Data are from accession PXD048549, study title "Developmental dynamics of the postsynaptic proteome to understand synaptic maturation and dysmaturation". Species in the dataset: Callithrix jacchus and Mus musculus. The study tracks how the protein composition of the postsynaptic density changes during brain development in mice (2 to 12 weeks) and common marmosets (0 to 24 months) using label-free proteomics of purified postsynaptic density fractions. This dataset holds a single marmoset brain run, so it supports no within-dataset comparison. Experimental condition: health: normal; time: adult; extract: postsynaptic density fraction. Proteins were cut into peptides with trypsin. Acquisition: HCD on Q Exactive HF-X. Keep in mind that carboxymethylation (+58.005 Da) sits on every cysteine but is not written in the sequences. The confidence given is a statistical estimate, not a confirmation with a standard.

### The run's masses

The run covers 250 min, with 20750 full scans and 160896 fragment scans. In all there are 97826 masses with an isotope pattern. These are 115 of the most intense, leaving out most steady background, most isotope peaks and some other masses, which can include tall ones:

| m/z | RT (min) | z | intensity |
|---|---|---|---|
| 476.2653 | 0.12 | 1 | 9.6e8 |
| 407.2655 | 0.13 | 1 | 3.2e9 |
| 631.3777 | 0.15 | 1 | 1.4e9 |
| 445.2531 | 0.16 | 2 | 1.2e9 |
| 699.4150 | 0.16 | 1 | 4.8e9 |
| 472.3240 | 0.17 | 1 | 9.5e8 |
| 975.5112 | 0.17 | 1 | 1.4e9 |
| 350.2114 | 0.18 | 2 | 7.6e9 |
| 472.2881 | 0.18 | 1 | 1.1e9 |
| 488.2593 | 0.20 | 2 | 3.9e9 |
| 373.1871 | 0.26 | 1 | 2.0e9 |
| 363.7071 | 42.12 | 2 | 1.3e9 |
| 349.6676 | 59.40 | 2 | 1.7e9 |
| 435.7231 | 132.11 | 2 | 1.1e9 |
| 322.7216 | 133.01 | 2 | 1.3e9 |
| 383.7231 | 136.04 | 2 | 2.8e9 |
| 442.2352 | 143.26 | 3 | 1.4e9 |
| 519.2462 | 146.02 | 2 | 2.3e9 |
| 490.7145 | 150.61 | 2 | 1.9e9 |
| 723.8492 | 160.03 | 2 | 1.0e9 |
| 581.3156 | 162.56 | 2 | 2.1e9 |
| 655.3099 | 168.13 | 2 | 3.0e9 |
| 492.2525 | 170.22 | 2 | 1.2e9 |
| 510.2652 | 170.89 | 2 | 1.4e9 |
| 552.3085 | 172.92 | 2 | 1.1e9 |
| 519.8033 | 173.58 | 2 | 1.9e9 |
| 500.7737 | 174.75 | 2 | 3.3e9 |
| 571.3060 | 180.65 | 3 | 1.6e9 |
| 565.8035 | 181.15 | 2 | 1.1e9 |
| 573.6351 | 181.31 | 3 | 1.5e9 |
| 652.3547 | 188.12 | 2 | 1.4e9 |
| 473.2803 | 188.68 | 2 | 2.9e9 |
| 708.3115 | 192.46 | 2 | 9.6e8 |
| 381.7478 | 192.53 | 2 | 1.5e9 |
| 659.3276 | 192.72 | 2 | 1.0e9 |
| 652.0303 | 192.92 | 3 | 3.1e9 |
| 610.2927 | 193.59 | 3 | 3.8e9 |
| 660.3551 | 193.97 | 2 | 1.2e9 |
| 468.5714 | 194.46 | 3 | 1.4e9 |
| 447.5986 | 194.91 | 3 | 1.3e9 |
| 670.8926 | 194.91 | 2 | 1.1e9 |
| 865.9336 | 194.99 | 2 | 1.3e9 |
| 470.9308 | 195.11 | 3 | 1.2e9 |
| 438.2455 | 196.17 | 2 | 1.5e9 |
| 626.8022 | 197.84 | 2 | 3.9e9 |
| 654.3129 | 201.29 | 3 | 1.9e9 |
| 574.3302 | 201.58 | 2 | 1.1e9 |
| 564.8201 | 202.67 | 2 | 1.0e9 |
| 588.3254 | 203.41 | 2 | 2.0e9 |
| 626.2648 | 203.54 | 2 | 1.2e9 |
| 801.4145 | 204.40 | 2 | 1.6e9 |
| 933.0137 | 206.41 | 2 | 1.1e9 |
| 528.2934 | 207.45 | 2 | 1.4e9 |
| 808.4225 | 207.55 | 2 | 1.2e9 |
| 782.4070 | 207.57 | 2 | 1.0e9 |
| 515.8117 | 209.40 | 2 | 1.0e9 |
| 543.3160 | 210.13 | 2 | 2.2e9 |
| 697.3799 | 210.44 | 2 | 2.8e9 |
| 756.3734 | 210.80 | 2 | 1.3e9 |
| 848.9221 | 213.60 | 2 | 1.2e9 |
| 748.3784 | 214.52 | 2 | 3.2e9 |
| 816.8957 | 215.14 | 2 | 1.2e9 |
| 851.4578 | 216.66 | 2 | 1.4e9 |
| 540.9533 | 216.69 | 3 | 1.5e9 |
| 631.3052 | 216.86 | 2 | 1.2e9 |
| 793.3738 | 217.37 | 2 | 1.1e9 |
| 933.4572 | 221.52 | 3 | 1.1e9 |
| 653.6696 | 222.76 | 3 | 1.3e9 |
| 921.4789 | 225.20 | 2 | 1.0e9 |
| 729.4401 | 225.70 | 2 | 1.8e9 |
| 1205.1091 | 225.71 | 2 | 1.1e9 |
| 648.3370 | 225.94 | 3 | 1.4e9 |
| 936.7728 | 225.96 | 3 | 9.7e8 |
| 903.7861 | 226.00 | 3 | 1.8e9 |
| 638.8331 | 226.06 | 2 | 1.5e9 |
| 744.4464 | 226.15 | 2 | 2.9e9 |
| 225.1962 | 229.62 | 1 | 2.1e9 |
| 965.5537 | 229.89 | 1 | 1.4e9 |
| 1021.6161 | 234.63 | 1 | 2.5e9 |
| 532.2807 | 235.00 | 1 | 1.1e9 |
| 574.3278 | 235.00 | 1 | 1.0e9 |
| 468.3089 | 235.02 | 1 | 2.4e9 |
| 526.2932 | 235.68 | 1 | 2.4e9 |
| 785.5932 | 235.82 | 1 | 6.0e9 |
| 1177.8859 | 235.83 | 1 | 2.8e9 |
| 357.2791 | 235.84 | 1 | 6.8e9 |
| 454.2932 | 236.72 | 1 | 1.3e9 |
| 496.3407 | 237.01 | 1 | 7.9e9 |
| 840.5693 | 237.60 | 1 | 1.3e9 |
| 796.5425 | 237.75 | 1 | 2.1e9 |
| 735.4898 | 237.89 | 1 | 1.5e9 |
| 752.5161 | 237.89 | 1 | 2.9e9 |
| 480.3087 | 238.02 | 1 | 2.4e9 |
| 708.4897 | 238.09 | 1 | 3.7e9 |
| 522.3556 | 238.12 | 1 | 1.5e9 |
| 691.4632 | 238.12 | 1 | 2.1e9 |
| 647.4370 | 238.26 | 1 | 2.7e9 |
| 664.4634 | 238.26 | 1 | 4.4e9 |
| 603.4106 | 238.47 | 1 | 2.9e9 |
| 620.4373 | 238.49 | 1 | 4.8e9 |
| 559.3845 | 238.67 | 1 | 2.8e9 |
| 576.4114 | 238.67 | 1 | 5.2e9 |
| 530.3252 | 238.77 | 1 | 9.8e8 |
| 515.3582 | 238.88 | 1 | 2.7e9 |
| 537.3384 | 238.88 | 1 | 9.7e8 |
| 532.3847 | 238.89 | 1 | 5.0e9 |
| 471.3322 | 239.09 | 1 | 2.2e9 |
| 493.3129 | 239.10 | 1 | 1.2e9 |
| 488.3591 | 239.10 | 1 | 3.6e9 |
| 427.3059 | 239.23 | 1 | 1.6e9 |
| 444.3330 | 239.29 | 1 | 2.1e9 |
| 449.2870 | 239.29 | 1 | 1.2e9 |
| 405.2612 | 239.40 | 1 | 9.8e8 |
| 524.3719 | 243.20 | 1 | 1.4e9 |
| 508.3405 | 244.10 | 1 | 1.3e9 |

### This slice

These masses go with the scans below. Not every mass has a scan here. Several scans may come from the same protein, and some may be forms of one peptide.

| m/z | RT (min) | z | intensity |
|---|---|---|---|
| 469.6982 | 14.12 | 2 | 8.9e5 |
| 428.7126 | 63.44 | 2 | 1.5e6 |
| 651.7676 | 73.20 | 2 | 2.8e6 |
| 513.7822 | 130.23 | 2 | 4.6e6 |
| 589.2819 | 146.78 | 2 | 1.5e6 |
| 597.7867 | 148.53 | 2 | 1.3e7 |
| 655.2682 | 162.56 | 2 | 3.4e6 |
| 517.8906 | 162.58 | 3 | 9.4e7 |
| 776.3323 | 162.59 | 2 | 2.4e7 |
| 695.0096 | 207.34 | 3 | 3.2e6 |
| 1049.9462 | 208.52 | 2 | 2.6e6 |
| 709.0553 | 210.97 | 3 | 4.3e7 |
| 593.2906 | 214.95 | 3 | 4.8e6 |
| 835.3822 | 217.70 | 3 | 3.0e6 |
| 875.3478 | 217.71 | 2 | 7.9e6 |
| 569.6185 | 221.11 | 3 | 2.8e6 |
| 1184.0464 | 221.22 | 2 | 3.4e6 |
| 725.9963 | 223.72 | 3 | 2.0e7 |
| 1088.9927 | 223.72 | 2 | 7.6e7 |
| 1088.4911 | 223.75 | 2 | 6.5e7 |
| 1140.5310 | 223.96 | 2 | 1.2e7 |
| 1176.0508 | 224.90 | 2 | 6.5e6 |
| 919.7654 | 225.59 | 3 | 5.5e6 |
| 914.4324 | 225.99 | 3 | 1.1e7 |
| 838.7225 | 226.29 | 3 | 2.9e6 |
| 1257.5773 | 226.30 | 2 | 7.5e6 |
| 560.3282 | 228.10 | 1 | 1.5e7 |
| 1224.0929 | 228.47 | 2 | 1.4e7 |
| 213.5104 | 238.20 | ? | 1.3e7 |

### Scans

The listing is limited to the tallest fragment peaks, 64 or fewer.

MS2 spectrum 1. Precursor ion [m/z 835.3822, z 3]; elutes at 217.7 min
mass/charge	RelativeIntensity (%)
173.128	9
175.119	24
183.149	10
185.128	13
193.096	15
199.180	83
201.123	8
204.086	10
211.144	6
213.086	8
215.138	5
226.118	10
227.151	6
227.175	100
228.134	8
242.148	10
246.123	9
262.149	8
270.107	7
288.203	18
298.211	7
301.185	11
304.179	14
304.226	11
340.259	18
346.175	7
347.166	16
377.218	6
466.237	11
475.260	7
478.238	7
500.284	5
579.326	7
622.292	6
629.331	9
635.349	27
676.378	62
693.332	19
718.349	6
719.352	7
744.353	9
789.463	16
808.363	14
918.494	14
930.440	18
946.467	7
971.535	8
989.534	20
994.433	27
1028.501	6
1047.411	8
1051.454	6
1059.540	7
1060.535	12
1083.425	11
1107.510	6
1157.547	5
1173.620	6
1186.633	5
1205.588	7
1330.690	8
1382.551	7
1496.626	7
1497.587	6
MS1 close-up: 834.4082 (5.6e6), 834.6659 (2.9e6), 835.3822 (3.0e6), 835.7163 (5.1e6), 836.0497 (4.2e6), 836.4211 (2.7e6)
Sequence: LLLAGYDDFNCNIWDAM[+15.9949]KGDR 99%
Fragment assignments: 175.119: y1, 199.180: a2, 227.175: b2, 242.148: internal-LAG, 298.211: internal-LLA, 340.259: b3, 347.166: y3, 475.260: y4, 622.292: y5, 629.331: y6-CH4SO, 693.332: y6, 808.363: y7, 930.440: y8-CH4SO, 994.433: y8, 1047.411: y17 2+, 1107.510: y9, 1496.626: y12
Looks chimeric with: GGPGGGLIIIDSMPDIR (2+), giving 288.203: y2, 500.284: y4, 718.349: y6, 946.467: y8, 1059.540: y9

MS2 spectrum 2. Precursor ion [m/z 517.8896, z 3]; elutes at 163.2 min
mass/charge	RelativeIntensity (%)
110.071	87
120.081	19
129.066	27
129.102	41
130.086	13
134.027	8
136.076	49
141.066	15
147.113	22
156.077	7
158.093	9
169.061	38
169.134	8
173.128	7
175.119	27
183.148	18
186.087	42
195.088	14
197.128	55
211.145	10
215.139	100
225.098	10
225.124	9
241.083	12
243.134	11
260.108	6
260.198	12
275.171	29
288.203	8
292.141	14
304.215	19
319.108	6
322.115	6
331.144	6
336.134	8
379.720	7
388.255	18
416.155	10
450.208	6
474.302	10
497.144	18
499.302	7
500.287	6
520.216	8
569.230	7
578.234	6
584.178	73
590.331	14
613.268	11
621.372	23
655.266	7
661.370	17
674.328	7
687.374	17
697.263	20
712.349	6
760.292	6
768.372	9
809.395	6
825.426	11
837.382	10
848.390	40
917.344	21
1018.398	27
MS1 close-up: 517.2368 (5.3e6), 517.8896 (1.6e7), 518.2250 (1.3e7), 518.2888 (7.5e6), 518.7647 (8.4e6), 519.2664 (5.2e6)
Sequence: ELPGHTGYLSCCR 99%
Fragment assignments: 110.071: Imm-H, 136.076: Imm-Y, 158.093: y1-NH3, 175.119: y1, 183.148: internal-LP-CO, 195.088: internal-GH, 211.145: internal-LP, 215.139: a2, 225.124: b2-H2O, 243.134: b2, 292.141: internal-PGH, 319.108: y2-NH3, 336.134: y2, 450.208: internal-PGHTG, 497.144: y3, 569.230: y9-H2O 2+, 578.234: y9 2+, 584.178: y4, 613.268: internal-PGHTGY, 655.266: y11 2+, 674.328: b7-H2O, 697.263: y5, 837.382: b8-H2O, 917.344: y7, 1018.398: y8
Looks chimeric with: DHSYQEEAAMQLK (3+), giving 147.113: y1, 260.198: y2, 388.255: y3, 590.331: y5, 661.370: y6, 760.292: b6

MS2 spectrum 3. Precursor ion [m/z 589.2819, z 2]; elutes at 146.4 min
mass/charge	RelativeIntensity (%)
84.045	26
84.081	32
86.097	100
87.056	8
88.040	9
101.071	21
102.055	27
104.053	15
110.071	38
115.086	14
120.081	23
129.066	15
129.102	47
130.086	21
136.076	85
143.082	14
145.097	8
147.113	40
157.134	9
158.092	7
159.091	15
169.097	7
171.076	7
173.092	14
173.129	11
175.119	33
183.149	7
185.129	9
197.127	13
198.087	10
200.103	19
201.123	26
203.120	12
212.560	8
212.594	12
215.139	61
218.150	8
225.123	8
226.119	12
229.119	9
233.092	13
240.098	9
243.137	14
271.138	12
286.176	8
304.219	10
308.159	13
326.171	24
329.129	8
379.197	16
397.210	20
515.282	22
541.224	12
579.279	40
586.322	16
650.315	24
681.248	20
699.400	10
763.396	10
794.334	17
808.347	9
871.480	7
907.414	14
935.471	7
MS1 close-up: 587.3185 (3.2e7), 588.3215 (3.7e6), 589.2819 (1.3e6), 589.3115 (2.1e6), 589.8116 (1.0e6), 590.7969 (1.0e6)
Sequence: AAGALLTDECR 99%
Fragment assignments: 84.045: Imm-E-H2O, 86.097: Imm-L/I, 88.040: Imm-D, 102.055: Imm-E, 115.086: a2, 143.082: b2, 158.092: y1-NH3, 175.119: y1, 200.103: b3, 271.138: b4, 681.248: y5, 794.334: y6, 907.414: y7

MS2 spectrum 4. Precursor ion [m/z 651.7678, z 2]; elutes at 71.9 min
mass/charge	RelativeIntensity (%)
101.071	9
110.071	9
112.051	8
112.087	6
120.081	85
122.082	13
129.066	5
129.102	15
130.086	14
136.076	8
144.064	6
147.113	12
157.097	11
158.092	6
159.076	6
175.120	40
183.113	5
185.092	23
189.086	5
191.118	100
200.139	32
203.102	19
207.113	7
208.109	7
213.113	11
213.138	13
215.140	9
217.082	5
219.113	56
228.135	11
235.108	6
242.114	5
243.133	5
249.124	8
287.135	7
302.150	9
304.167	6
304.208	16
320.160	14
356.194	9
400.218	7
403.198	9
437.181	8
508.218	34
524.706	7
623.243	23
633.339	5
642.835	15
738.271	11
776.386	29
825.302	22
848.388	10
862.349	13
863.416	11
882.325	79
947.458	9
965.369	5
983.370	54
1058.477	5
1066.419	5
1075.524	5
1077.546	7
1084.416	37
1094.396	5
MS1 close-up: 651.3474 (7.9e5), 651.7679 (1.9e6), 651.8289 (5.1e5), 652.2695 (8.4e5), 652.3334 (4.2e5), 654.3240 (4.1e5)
Sequence: AFTTGSDDATCR 99%
Fragment assignments: 112.087: Imm-R-NH3, 120.081: Imm-F, 158.092: y1-NH3, 159.076: internal-TG, 175.120: y1, 185.092: internal-TT-H2O, 191.118: a2, 203.102: internal-TT, 219.113: b2, 249.124: internal-FT, 302.150: b3-H2O, 320.160: b3, 403.198: b4-H2O, 437.181: y3, 508.218: y4, 623.243: y5, 738.271: y6, 825.302: y7, 882.325: y8, 965.369: y9-H2O, 983.370: y9, 1066.419: y10-H2O, 1084.416: y10

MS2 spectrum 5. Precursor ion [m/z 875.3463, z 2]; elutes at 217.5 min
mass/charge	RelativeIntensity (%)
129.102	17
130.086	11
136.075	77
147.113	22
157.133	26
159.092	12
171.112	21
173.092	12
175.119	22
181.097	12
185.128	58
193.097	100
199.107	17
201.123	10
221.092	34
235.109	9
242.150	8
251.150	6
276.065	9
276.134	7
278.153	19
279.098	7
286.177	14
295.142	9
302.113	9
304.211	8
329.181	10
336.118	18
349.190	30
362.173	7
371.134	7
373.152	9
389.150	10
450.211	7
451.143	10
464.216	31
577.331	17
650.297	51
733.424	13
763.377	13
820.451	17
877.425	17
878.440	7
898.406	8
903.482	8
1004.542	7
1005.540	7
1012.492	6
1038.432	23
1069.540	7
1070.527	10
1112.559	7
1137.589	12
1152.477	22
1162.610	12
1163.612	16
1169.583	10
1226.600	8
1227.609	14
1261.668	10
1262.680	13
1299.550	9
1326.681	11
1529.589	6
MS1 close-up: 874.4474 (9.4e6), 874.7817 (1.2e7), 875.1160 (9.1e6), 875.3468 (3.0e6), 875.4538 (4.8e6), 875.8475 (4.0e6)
Sequence: GYDDFNCNIWDAMK 99%
Fragment assignments: 129.102: y1-H2O, 130.086: y1-NH3, 136.075: Imm-Y, 147.113: y1, 159.092: Imm-W, 193.097: a2, 221.092: b2, 276.065: internal-NC, 278.153: y2, 279.098: internal-YD, 302.113: internal-WD, 336.118: b3, 349.190: y3, 373.152: internal-WDA, 389.150: internal-CNI, 451.143: b4, 464.216: y4, 650.297: y5, 763.377: y6, 877.425: y7, 1038.432: y8, 1152.477: y9, 1299.550: y10, 1529.589: y12

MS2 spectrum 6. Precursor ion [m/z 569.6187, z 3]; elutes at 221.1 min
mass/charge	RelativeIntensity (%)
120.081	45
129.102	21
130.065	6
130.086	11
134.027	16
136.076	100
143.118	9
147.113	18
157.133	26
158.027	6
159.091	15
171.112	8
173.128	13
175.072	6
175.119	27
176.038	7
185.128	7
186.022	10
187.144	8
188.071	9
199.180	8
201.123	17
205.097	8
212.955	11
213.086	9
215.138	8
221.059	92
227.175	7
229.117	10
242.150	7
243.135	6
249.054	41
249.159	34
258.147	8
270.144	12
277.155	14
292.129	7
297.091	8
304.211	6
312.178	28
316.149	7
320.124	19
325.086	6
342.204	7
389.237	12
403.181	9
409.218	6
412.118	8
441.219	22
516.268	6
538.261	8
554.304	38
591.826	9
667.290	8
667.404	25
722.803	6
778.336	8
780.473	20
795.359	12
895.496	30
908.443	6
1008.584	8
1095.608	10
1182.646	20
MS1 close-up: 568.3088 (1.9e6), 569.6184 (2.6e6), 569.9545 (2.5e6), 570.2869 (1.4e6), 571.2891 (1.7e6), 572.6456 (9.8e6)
Sequence: SCYLSSLDLLLEHR 99%
Fragment assignments: 136.076: Imm-Y, 173.128: internal-LS-CO, 175.072: internal-SS, 175.119: y1, 199.180: internal-LL-CO, 201.123: internal-LS, 215.138: internal-LE-CO, 221.059: a2, 227.175: internal-LL, 229.117: internal-LD, 243.135: internal-LE, 249.054: b2, 249.159: internal-YL-CO, 277.155: internal-YL, 297.091: internal-CY-CO, 312.178: y2, 316.149: internal-SLD, 325.086: internal-CY, 342.204: internal-LDL, 403.181: internal-SSLD, 412.118: b3, 441.219: y3, 554.304: y4, 591.826: y10 2+, 780.473: y6, 895.496: y7, 1008.584: y8, 1095.608: y9, 1182.646: y10

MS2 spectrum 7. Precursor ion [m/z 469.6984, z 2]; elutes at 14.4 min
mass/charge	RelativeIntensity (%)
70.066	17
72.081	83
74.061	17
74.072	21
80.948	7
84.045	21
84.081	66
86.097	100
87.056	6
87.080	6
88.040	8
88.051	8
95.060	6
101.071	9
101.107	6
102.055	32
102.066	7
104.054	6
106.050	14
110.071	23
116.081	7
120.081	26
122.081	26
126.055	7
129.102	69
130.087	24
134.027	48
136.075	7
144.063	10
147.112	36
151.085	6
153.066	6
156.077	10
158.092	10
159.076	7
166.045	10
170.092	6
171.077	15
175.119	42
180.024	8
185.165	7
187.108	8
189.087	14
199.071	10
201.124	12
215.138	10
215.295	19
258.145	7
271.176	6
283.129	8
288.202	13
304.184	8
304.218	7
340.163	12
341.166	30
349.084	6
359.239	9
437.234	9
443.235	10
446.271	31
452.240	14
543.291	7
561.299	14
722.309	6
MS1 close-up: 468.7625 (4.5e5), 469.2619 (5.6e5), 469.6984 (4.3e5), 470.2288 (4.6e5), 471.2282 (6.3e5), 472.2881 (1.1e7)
Sequence: ESCDSALR 99%
Fragment assignments: 84.045: Imm-E-H2O, 86.097: Imm-L/I, 88.040: Imm-D, 102.055: a1, 158.092: y1-NH3, 175.119: y1, 189.087: a2, 199.071: b2-H2O, 271.176: y2-NH3, 288.202: y2, 359.239: y3, 446.271: y4, 543.291: y5-H2O, 561.299: y5, 722.309: y6

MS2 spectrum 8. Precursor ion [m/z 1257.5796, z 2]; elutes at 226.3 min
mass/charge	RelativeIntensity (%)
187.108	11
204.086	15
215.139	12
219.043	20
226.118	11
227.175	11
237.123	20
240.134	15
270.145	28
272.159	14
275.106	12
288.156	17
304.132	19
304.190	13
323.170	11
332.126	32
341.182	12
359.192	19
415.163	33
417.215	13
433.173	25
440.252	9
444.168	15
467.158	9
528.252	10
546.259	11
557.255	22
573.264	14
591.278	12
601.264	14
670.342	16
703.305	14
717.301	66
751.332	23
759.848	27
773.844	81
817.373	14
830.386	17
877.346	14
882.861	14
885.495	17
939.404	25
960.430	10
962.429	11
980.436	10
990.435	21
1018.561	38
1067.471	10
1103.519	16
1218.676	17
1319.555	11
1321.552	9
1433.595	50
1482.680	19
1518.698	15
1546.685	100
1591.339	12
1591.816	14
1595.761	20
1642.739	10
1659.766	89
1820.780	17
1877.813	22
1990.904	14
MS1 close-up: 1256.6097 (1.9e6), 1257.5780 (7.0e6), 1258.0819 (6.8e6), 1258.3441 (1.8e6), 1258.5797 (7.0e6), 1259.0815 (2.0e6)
Sequence: ADQELLM[+15.9949]YSHDNIICGITSVAF 99%
Fragment assignments: 187.108: internal-SV, 215.139: internal-IT, 219.043: internal-CG, 227.175: internal-LL, 237.123: y2, 270.145: internal-TSV-H2O, 272.159: internal-GIT, 275.106: internal-IC, 288.156: internal-TSV, 332.126: internal-ICG, 359.192: internal-GITS, 433.173: internal-CGIT, 444.168: b4, 557.255: b5, 670.342: b6, 717.301: b12 2+, 773.844: b13 2+, 817.373: b7, 830.386: b14 2+, 939.404: b16 2+, 962.429: b8-H2O, 980.436: b8, 1067.471: b9, 1319.555: b11, 1433.595: b12, 1482.680: b13-CH4SO, 1546.685: b13, 1595.761: b14-CH4SO, 1642.739: b14-NH3, 1659.766: b14, 1820.780: b15, 1877.813: b16, 1990.904: b17

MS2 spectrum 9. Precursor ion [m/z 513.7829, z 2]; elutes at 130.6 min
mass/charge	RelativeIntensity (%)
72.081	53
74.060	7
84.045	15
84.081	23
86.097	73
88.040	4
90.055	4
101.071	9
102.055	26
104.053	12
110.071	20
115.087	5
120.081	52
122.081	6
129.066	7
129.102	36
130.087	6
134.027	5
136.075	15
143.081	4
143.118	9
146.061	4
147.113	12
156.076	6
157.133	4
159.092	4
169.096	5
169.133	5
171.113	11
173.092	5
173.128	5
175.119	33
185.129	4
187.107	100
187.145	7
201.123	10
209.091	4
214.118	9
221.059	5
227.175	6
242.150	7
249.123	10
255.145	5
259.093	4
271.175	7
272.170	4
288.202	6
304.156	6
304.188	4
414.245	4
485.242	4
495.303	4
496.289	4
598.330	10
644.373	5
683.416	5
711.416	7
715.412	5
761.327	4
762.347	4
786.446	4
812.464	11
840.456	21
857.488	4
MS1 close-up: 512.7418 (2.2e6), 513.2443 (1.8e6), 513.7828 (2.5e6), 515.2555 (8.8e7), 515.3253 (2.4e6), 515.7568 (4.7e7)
Sequence: VSEILYFR 60%
Fragment assignments: 72.081: Imm-V, 84.045: Imm-E-H2O, 86.097: Imm-L/I, 102.055: Imm-E, 120.081: Imm-F, 136.075: Imm-Y, 169.096: b2-H2O, 175.119: y1, 187.107: b2, 227.175: internal-IL, 485.242: y3, 598.330: y4, 711.416: y5, 840.456: y6

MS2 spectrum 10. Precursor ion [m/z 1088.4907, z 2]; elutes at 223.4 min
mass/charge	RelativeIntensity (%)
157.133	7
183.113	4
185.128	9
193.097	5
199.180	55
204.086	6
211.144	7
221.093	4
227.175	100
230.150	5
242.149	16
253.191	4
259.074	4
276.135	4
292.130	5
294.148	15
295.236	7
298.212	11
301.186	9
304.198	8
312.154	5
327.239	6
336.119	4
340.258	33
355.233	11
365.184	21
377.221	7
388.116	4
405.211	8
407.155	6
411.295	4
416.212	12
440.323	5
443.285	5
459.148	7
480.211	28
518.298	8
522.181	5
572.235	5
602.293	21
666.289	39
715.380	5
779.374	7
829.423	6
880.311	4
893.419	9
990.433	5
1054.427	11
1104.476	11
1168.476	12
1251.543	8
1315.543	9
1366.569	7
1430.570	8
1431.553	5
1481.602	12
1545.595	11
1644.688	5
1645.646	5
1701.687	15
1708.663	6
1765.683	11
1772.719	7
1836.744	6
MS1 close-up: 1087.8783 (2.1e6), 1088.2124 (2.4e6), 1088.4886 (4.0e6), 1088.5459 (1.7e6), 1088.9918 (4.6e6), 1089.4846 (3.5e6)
Relative to scan 1, the neutral mass is about 328.16 Da lighter. Recurring here: scan 1's b2 and b3. Moved by the same mass: scan 1's y6 to 365.184 (y3 here), y7 to 480.211 (y4 here), y8 to 666.289 (y5 here), y12 to 1168.476 (y9 here).
Sequence: LLLAGYDDFNCNIWDAM[+15.9949]K 99%
Fragment assignments: 157.133: internal-LA-CO, 185.128: internal-LA, 193.097: internal-GY-CO, 199.180: a2, 221.093: internal-GY, 227.175: b2, 230.150: y2-CH4SO, 242.149: internal-LAG, 276.135: y2-H2O, 292.130: internal-AGY, 294.148: y2, 298.212: internal-LLA, 301.186: y3-CH4SO, 336.119: internal-GYD, 340.258: b3, 355.233: internal-LLAG, 365.184: y3, 405.211: internal-LAGY, 407.155: internal-AGYD, 411.295: b4, 416.212: y4-CH4SO, 480.211: y4, 602.293: y5-CH4SO, 666.289: y5, 715.380: y6-CH4SO, 779.374: y6, 829.423: y7-CH4SO, 893.419: y7, 990.433: y8-CH4SO, 1054.427: y8, 1104.476: y9-CH4SO, 1168.476: y9, 1251.543: y10-CH4SO, 1315.543: y10, 1366.569: y11-CH4SO, 1430.570: y11, 1481.602: y12-CH4SO, 1545.595: y12, 1701.687: y14-CH4SO, 1708.663: y13, 1765.683: y14, 1772.719: y15-CH4SO

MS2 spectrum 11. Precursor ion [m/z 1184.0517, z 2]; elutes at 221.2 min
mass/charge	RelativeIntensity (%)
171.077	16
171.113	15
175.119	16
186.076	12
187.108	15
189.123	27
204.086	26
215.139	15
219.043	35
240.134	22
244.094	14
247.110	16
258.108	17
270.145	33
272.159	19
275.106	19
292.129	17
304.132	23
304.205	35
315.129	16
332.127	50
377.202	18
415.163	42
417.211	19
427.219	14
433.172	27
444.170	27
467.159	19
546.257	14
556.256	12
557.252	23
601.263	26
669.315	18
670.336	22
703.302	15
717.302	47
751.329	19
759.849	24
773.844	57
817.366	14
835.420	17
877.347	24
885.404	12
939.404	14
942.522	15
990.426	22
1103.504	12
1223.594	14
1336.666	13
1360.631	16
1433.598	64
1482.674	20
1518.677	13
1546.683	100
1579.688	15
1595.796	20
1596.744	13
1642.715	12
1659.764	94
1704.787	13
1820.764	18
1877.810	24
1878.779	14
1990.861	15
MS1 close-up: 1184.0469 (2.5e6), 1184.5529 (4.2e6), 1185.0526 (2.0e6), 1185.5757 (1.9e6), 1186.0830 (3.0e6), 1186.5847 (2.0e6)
Compared with scan 8, this peptide measures about 147.06 Da lighter. The peaks in common include scan 8's b12, b12 2+, b13, b13 2+, b14, b15, b16 and b16 2+.
Sequence: ADQELLM[+15.9949]YSHDNIICGITSVA 99%
Fragment assignments: 171.113: y2-H2O, 189.123: y2, 272.159: internal-GIT, 315.129: b3, 332.127: internal-ICG, 377.202: y4, 433.172: internal-CGIT, 444.170: b4, 557.252: b5, 670.336: b6, 717.302: b12 2+, 773.844: b13 2+, 939.404: b16 2+, 1433.598: b12, 1482.674: b13-CH4SO, 1518.677: a13, 1546.683: b13, 1659.764: b14, 1820.764: b15, 1877.810: b16

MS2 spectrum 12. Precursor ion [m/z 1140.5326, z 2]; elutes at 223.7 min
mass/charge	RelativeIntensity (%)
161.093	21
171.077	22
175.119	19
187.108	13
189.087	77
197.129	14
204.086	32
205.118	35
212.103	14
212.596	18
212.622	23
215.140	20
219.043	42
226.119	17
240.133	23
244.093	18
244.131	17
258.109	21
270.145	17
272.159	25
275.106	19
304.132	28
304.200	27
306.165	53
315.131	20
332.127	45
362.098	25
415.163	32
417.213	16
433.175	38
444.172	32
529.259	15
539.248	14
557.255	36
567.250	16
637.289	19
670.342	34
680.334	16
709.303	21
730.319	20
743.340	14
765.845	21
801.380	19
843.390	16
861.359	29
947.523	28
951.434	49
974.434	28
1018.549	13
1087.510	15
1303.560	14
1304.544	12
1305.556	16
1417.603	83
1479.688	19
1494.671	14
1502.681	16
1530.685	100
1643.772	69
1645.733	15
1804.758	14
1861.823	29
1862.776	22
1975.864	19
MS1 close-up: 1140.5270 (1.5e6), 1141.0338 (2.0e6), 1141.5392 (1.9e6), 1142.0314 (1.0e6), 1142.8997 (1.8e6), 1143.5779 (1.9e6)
Relative to scan 11, this peptide measures about 87.04 Da lighter. Recurring here: scan 11's b3, b4, b5 and b6.
Sequence: ADQELLMYSHDNIICGITSV 99%
Fragment assignments: 187.108: y2-H2O, 205.118: y2, 272.159: internal-GIT, 306.165: y3, 315.131: b3, 332.127: internal-ICG, 433.175: internal-CGIT, 444.172: b4, 529.259: a5, 539.248: b5-H2O, 557.255: b5, 637.289: y6, 670.342: b6, 709.303: b12 2+, 765.845: b13 2+, 801.380: b7, 1303.560: b11, 1417.603: b12, 1479.688: y13, 1530.685: b13, 1643.772: b14, 1861.823: b16

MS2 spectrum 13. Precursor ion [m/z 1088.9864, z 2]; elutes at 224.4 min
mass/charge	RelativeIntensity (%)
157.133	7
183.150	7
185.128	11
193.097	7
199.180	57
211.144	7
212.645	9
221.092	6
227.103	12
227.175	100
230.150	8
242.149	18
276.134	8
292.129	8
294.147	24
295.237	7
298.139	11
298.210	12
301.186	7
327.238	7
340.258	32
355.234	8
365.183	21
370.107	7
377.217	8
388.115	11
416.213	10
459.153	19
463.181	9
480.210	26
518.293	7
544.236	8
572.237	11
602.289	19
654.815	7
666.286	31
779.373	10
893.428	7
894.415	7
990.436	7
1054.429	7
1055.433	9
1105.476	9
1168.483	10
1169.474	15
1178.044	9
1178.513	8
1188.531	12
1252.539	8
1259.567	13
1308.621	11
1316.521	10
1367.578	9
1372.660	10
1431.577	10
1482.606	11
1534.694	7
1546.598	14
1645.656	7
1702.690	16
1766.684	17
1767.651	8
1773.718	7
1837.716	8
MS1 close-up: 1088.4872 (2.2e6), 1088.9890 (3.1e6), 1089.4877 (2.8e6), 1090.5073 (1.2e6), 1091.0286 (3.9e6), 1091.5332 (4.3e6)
Compared with scan 10, the neutral mass is about 0.99 Da heavier. Shared peaks include scan 10's b3, y2, y3, y4, y5, y6, y7 and y8. Shifted by that mass: that scan's y9 to 1169.474, y10 to 1316.521, y11 to 1431.577, y12 to 1546.598, y14 to 1766.684.
Sequence: LLLAGYDDFN[+0.9840]CNIWDAM[+15.9949]K 90%
Fragment assignments: 157.133: internal-LA-CO, 185.128: internal-LA, 193.097: internal-GY-CO, 199.180: a2, 221.092: internal-GY, 227.175: b2, 230.150: y2-CH4SO, 242.149: internal-LAG, 292.129: internal-AGY, 294.147: y2, 298.210: internal-LLA, 301.186: y3-CH4SO, 340.258: b3, 355.234: internal-LLAG, 365.183: y3, 416.213: y4-CH4SO, 463.181: y4-NH3, 480.210: y4, 602.289: y5-CH4SO, 666.286: y5, 779.373: y6, 893.428: y7, 990.436: y8-CH4SO, 1054.429: y8, 1055.433: y8 13C, 1169.474: y9, 1316.521: y10, 1431.577: y11, 1546.598: y12, 1766.684: y14, 1837.716: y15

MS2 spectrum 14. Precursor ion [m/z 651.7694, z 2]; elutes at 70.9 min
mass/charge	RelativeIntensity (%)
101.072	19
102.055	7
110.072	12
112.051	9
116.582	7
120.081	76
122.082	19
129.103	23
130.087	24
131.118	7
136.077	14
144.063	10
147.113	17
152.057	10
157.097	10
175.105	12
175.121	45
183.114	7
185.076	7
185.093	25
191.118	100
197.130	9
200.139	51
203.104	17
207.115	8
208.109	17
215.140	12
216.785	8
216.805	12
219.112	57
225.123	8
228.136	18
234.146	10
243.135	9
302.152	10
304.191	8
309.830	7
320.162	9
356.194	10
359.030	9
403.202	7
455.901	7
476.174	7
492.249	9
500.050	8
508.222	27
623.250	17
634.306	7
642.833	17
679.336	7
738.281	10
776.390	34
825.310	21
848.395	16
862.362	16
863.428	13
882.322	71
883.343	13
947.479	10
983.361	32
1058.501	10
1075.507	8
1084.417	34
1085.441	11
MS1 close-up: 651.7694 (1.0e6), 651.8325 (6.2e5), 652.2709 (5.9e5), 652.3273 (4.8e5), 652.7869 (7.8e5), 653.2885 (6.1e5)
Same precursor as scan 4. Shared peaks include that scan's y1, y4, y5, y6, y7, y8, y9 and y10.
Sequence: AFTTGSDDATCR 99%
Fragment assignments: 120.081: Imm-F, 175.121: y1, 185.093: internal-TT-H2O, 191.118: a2, 203.104: internal-TT, 219.112: b2, 302.152: b3-H2O, 320.162: b3, 403.202: b4-H2O, 508.222: y4, 623.250: y5, 738.281: y6, 825.310: y7, 882.322: y8, 983.361: y9, 1084.417: y10

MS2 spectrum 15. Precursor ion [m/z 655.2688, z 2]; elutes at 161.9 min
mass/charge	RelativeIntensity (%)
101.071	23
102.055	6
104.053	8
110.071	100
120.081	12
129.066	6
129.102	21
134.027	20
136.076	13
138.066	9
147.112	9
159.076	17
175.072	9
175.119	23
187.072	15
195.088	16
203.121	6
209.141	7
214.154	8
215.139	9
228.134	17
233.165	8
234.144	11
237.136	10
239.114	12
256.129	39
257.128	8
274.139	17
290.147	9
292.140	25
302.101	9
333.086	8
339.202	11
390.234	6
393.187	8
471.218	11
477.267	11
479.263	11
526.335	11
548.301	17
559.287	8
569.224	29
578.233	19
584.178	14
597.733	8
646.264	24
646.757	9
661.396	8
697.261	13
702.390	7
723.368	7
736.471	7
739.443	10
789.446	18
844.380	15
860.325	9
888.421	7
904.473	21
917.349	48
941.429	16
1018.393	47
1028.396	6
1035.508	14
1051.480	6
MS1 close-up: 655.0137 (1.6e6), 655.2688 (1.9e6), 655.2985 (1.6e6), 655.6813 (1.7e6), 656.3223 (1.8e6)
Against scan 2, this peptide measures about 242.12 Da lighter. The two peak together, so the shorter may have broken off the longer in the ion source. Recurring here: that scan's y1, y4, y5, y7, y8 and y9 2+.
Sequence: PGHTGYLSCCR 99%
Fragment assignments: 110.071: Imm-H, 136.076: Imm-Y, 159.076: internal-TG, 175.119: y1, 195.088: internal-GH, 239.114: internal-HT, 292.140: b3, 393.187: b4, 569.224: y9-H2O 2+, 578.233: y9 2+, 584.178: y4, 597.733: y10-H2O 2+, 646.264: p-H2O 2+, 646.757: p-NH3 2+, 697.261: y5, 860.325: y6, 917.349: y7, 1018.393: y8

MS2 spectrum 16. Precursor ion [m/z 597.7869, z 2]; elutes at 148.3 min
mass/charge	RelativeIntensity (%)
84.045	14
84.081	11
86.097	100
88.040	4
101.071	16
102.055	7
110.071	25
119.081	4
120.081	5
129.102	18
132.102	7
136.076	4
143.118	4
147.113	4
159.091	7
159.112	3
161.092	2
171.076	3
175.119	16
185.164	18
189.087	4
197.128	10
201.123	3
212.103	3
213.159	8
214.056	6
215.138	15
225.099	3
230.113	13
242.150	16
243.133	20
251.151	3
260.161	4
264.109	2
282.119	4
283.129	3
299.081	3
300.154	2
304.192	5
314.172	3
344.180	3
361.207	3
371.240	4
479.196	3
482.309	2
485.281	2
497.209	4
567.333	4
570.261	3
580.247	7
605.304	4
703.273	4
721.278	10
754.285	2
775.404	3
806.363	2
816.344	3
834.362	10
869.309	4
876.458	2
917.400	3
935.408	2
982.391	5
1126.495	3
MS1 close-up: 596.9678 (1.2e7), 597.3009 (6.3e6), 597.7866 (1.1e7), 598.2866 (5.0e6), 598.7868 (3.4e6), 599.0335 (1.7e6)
Sequence: KACGDSTLTQI 85%
Fragment assignments: 84.045: Imm-Q-NH3, 84.081: Imm-K-NH3, 86.097: Imm-L/I, 88.040: Imm-D, 101.071: Imm-Q, 132.102: y1, 242.150: y2-H2O, 243.133: y2-NH3, 260.161: y2, 344.180: y3-NH3, 361.207: y3, 703.273: b7-H2O, 721.278: b7, 806.363: a8, 816.344: b8-H2O, 834.362: b8, 917.400: b9-H2O, 935.408: b9

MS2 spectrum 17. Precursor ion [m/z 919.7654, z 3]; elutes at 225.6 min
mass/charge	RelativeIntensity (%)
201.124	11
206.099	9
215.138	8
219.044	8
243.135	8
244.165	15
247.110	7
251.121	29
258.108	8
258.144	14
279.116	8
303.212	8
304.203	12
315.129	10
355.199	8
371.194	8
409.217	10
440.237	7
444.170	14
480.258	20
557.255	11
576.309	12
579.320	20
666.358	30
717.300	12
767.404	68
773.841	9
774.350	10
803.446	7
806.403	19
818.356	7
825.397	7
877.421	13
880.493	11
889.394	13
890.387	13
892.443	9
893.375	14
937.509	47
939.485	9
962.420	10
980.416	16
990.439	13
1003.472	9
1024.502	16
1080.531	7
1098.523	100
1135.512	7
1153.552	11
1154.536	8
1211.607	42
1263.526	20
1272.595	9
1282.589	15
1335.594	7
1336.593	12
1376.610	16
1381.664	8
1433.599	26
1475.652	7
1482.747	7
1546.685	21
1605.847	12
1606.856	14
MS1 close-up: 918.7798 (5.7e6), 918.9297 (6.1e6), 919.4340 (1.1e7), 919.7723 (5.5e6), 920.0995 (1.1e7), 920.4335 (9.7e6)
Against scan 8, this peptide measures about 243.13 Da heavier. The peaks in common include that scan's b4, b5, b12, b12 2+, b13 and b13 2+. Shifted by that mass: scan 8's y2 to 480.258 (y4 here).
Sequence: ADQELLM[+15.9949]YSHDNIICGITSVAFSR 99%
Fragment assignments: 215.138: internal-IT, 219.044: internal-CG, 243.135: internal-EL, 258.108: internal-QE, 258.144: internal-SVA, 315.129: b3, 371.194: internal-QEL, 409.217: y3, 444.170: b4, 480.258: y4, 557.255: b5, 579.320: y5, 666.358: y6, 717.300: b12 2+, 767.404: y7, 773.841: b13 2+, 774.350: b13 2+ 13C, 880.493: y8, 937.509: y9, 962.420: b8-H2O, 1003.472: b9-CH4SO, 1098.523: y10, 1211.607: y11, 1433.599: b12, 1546.685: b13

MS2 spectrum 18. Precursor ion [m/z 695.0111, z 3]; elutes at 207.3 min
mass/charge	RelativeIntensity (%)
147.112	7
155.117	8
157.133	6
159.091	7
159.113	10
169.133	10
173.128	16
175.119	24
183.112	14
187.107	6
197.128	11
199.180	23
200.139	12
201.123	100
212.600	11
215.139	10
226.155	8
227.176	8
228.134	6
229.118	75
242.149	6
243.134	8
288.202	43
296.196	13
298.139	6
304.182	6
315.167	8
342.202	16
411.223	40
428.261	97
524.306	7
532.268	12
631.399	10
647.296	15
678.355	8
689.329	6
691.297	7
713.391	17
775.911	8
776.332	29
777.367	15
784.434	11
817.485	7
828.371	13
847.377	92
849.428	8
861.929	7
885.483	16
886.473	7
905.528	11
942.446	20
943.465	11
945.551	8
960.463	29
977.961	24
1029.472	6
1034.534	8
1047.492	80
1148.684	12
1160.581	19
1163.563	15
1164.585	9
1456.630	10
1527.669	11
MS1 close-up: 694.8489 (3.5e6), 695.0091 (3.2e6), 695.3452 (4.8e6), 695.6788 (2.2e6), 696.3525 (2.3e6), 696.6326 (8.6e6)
Sequence: KACGDSTLTQITAGLDPVGR + a sodium ion in place of a proton (+21.982 Da) (site open) 40%
Fragment assignments: 175.119: y1, 183.112: b2-NH3, 200.139: b2, 242.149: internal-AGL, 428.261: y4, 689.329: p-NH3 3+, 713.391: y7, 784.434: y8, 828.371: b16 2+, 861.929: y17 2+, 885.483: y9, 942.446: y18 2+, 977.961: y19 2+

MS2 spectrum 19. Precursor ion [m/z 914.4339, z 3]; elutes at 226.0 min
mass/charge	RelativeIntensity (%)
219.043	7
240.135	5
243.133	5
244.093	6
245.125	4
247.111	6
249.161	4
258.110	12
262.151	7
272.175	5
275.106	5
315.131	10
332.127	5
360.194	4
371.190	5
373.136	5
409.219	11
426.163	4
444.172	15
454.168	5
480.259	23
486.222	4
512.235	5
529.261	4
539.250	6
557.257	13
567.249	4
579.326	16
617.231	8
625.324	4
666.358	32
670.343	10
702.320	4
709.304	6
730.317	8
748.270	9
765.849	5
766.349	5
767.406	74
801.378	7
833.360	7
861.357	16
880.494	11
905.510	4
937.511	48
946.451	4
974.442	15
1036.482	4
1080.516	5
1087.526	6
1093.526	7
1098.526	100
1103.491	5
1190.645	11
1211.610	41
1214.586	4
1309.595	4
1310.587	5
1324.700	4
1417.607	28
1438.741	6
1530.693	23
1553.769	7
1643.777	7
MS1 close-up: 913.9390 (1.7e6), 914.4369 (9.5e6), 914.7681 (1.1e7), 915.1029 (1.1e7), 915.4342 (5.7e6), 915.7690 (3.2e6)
Against scan 17, the neutral mass is about 15.99 Da lighter. The peaks in common include that scan's y4, y5, y6, y7, y8, y9, y10 and y11. Shifted by that mass, divided by the ion's charge: scan 17's b12 to 1417.607, b12 2+ to 709.304, b13 to 1530.693, b13 2+ to 765.849.
Sequence: ADQELLMYSHDNIICGITSVAFSR 99%
Fragment assignments: 219.043: internal-CG, 243.133: internal-EL, 244.093: internal-DQ, 245.125: y2-NH3, 247.111: internal-IC-CO, 258.110: internal-QE, 262.151: y2, 275.106: internal-IC, 315.131: b3, 332.127: internal-ICG, 373.136: internal-DQE, 409.219: y3, 426.163: b4-H2O, 444.172: b4, 454.168: internal-SHDN, 480.259: y4, 486.222: internal-DQEL, 529.261: a5, 539.250: b5-H2O, 557.257: b5, 579.326: y5, 666.358: y6, 670.343: b6, 709.304: b12 2+, 765.849: b13 2+, 766.349: b13 2+ 13C, 767.406: y7, 801.378: b7, 880.494: y8, 937.511: y9, 1036.482: y18 2+, 1080.516: y10-H2O, 1098.526: y10, 1211.610: y11, 1324.700: y12, 1417.607: b12, 1438.741: y13, 1530.693: b13, 1553.769: y14, 1643.777: b14

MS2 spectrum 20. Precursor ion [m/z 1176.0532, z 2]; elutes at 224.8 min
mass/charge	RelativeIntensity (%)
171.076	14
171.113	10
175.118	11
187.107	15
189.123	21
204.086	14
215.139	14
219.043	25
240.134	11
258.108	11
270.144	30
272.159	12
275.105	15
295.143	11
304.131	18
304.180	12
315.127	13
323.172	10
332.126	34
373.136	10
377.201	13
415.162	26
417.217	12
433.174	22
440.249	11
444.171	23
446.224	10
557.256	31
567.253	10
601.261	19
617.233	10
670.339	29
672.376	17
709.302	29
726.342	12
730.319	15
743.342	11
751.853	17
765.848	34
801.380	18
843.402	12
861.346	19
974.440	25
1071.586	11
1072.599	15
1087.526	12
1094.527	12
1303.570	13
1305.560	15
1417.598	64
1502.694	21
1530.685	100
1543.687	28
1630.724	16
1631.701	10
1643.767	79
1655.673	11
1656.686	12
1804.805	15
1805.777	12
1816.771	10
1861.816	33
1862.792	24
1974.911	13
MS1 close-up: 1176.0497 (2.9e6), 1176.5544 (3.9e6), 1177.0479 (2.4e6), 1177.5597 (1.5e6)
Relative to scan 11, the neutral mass is about 16.00 Da lighter. The peaks in common include scan 11's b3, b4, b5, b6, y2 and y4. Moved by the same mass, divided by the ion's charge: that scan's b12 to 1417.598, b12 2+ to 709.302, b13 to 1530.685, b13 2+ to 765.848, b14 to 1643.767.
Sequence: ADQELLMYSHDNIICGITSVA 99%
Fragment assignments: 171.113: y2-H2O, 187.107: internal-SV, 189.123: y2, 215.139: internal-IT, 219.043: internal-CG, 258.108: internal-QE, 272.159: internal-GIT, 275.105: internal-IC, 315.127: b3, 332.126: internal-ICG, 373.136: internal-DQE, 377.201: y4, 433.174: internal-CGIT, 444.171: b4, 557.256: b5, 670.339: b6, 709.302: b12 2+, 765.848: b13 2+, 801.380: b7, 1303.570: b11, 1417.598: b12, 1502.694: a13, 1530.685: b13, 1643.767: b14, 1804.805: b15, 1861.816: b16, 1974.911: b17

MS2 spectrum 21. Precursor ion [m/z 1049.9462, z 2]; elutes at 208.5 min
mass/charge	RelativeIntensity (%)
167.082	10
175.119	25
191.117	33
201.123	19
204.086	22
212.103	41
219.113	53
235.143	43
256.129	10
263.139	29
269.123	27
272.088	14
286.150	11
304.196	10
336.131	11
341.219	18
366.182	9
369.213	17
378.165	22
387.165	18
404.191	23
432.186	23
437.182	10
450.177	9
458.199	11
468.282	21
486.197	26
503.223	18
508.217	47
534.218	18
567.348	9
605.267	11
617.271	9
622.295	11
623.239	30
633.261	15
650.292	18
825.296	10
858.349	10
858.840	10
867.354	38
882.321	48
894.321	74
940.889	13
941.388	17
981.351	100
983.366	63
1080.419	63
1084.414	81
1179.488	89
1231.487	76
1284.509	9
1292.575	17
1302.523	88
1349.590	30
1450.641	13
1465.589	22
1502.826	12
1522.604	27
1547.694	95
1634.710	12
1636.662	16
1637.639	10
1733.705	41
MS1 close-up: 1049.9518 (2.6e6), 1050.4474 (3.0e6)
Against scan 14, the neutral mass is about 796.35 Da heavier. The peaks in common include scan 14's b2, y1, y4, y5, y7, y8, y9 and y10.
Sequence: AFFPNGYAFTTGSDDATCR 99%
Fragment assignments: 175.119: y1, 191.117: a2, 212.103: internal-PN, 219.113: b2, 269.123: internal-PNG, 336.131: y2, 366.182: b3, 432.186: internal-PNGY, 437.182: y3, 503.223: internal-PNGYA, 508.217: y4, 617.271: b6-NH3, 623.239: y5, 650.292: internal-PNGYAF, 825.296: y7, 858.349: y16-H2O 2+, 858.840: y16-NH3 2+, 867.354: y16 2+, 882.321: y8, 940.889: y17 2+, 941.388: y17 2+ 13C, 983.366: y9, 1084.414: y10, 1231.487: y11, 1284.509: y12-H2O, 1302.523: y12, 1465.589: y13, 1522.604: y14, 1636.662: y15, 1733.705: y16

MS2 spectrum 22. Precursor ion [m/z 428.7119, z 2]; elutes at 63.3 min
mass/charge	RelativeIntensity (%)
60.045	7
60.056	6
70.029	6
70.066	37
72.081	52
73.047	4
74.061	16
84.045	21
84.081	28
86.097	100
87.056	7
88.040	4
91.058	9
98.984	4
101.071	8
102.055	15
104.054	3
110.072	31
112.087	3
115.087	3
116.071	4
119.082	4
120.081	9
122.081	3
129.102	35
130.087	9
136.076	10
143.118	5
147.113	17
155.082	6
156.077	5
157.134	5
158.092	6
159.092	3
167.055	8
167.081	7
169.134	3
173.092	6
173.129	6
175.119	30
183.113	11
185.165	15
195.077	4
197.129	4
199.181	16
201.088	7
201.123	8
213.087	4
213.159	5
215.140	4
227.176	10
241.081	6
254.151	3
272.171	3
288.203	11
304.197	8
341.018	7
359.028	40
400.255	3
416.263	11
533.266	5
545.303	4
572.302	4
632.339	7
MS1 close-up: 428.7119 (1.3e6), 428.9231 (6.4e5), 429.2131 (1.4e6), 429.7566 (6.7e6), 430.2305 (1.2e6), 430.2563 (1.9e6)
Sequence: [-17.0265]-QEAEQLR 65%
Fragment assignments: 84.045: a1, 86.097: Imm-L/I, 101.071: Imm-Q, 102.055: Imm-E, 112.087: Imm-R-NH3, 158.092: y1-NH3, 175.119: y1, 213.087: a2, 241.081: b2, 288.203: y2, 416.263: y3, 545.303: y4

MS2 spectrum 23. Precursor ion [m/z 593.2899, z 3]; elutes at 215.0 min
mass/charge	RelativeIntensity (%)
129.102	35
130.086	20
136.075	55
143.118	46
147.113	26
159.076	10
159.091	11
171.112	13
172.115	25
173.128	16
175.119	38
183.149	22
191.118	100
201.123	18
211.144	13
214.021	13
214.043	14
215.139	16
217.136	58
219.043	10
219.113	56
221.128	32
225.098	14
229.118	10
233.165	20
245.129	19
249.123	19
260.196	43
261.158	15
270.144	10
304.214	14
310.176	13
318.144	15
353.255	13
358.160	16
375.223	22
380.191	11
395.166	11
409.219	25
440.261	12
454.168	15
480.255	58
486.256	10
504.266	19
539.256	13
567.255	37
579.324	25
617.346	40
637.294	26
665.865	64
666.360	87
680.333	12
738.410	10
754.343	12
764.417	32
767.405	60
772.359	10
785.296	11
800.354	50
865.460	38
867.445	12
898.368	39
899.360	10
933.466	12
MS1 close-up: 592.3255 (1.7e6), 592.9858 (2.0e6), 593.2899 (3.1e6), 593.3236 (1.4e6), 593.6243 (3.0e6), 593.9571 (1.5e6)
Relative to scan 19, this peptide measures about 963.43 Da lighter. The peaks in common include scan 19's y3, y4, y5, y6 and y7. Moved by the same mass: that scan's b12 to 454.168 (b4 here), b13 to 567.255 (b5 here), b14 to 680.333 (b6 here).
Sequence: SHDNIICGITSVAFSR 99%
Fragment assignments: 175.119: y1, 225.098: b2, 409.219: y3, 454.168: b4, 480.255: y4, 539.256: a5, 567.255: b5, 579.324: y5, 666.360: y6, 680.333: b6, 767.405: y7, 898.368: b8

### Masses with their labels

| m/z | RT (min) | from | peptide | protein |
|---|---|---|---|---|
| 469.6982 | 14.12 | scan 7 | ESCDSALR | CAPZA1 |
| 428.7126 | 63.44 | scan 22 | [-17.0265]-QEAEQLR (uncertain) | Gnb2 (or a close relative), if the peptide is right |
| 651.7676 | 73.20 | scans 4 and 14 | AFTTGSDDATCR | Gnb2 |
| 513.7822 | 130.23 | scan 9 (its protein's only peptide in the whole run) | VSEILYFR (uncertain) | Bcl2l14, if the peptide is right (rests on one peptide) |
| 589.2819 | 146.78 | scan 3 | AAGALLTDECR | MACROD1 |
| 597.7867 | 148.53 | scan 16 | KACGDSTLTQI | Gnb2 |
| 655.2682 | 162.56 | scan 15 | PGHTGYLSCCR | Gnb2 (or a close relative) |
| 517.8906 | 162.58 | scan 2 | ELPGHTGYLSCCR | Gnb2 (or a close relative) |
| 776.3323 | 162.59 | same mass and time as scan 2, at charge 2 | ELPGHTGYLSCCR | Gnb2 (or a close relative) |
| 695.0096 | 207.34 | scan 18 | KACGDSTLTQITAGLDPVGR + a sodium ion in place of a proton (+21.982 Da) (site open) (only a guess) | Gnb2, if the peptide is right |
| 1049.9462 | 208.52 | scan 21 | AFFPNGYAFTTGSDDATCR | Gnb2 |
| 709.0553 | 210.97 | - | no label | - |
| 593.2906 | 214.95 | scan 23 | SHDNIICGITSVAFSR | Gnb2 |
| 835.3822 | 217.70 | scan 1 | LLLAGYDDFNCNIWDAM[+15.9949]KGDR | Gnb2 |
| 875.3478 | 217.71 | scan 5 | GYDDFNCNIWDAMK | Gnb2 |
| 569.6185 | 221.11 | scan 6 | SCYLSSLDLLLEHR | MACROD1 |
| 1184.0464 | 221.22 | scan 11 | ADQELLM[+15.9949]YSHDNIICGITSVA | Gnb2 |
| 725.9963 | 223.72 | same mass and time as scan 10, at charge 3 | LLLAGYDDFNCNIWDAM[+15.9949]K | Gnb2 |
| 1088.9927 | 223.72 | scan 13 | LLLAGYDDFN[+0.9840]CNIWDAM[+15.9949]K | Gnb2 |
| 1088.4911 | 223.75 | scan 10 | LLLAGYDDFNCNIWDAM[+15.9949]K | Gnb2 |
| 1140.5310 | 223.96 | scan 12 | ADQELLMYSHDNIICGITSV | Gnb2 |
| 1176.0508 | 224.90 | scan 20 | ADQELLMYSHDNIICGITSVA | Gnb2 |
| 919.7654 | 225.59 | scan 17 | ADQELLM[+15.9949]YSHDNIICGITSVAFSR | Gnb2 |
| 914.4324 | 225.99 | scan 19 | ADQELLMYSHDNIICGITSVAFSR | Gnb2 |
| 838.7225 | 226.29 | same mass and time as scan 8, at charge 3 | ADQELLM[+15.9949]YSHDNIICGITSVAF | Gnb2 |
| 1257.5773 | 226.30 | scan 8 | ADQELLM[+15.9949]YSHDNIICGITSVAF | Gnb2 |
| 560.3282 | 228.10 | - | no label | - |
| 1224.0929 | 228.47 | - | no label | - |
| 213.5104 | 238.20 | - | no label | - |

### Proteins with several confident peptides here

- Scans 1, 2, 4, 5, 8, 10, 11, 12, 13, 14, 15, 16, 17, 19, 20, 21 and 23: 13 peptides of Guanine nucleotide-binding protein G(I)/G(S)/G(T) subunit beta-2 (Gnb2, P62880, Mus musculus). These scans cover residues 23-33, 138-150, 233-251, 257-280 and 284-304 of its 340 residues. 2 of the peptides could also come from a close relative. Scans 18 and 22 may belong here too.
- Scans 3 and 6: 2 peptides of Mono-ADP ribosylhydrolase 1 (MACROD1, U3BSU5). These scans cover residues 190-200 and 245-258 of its 325 residues.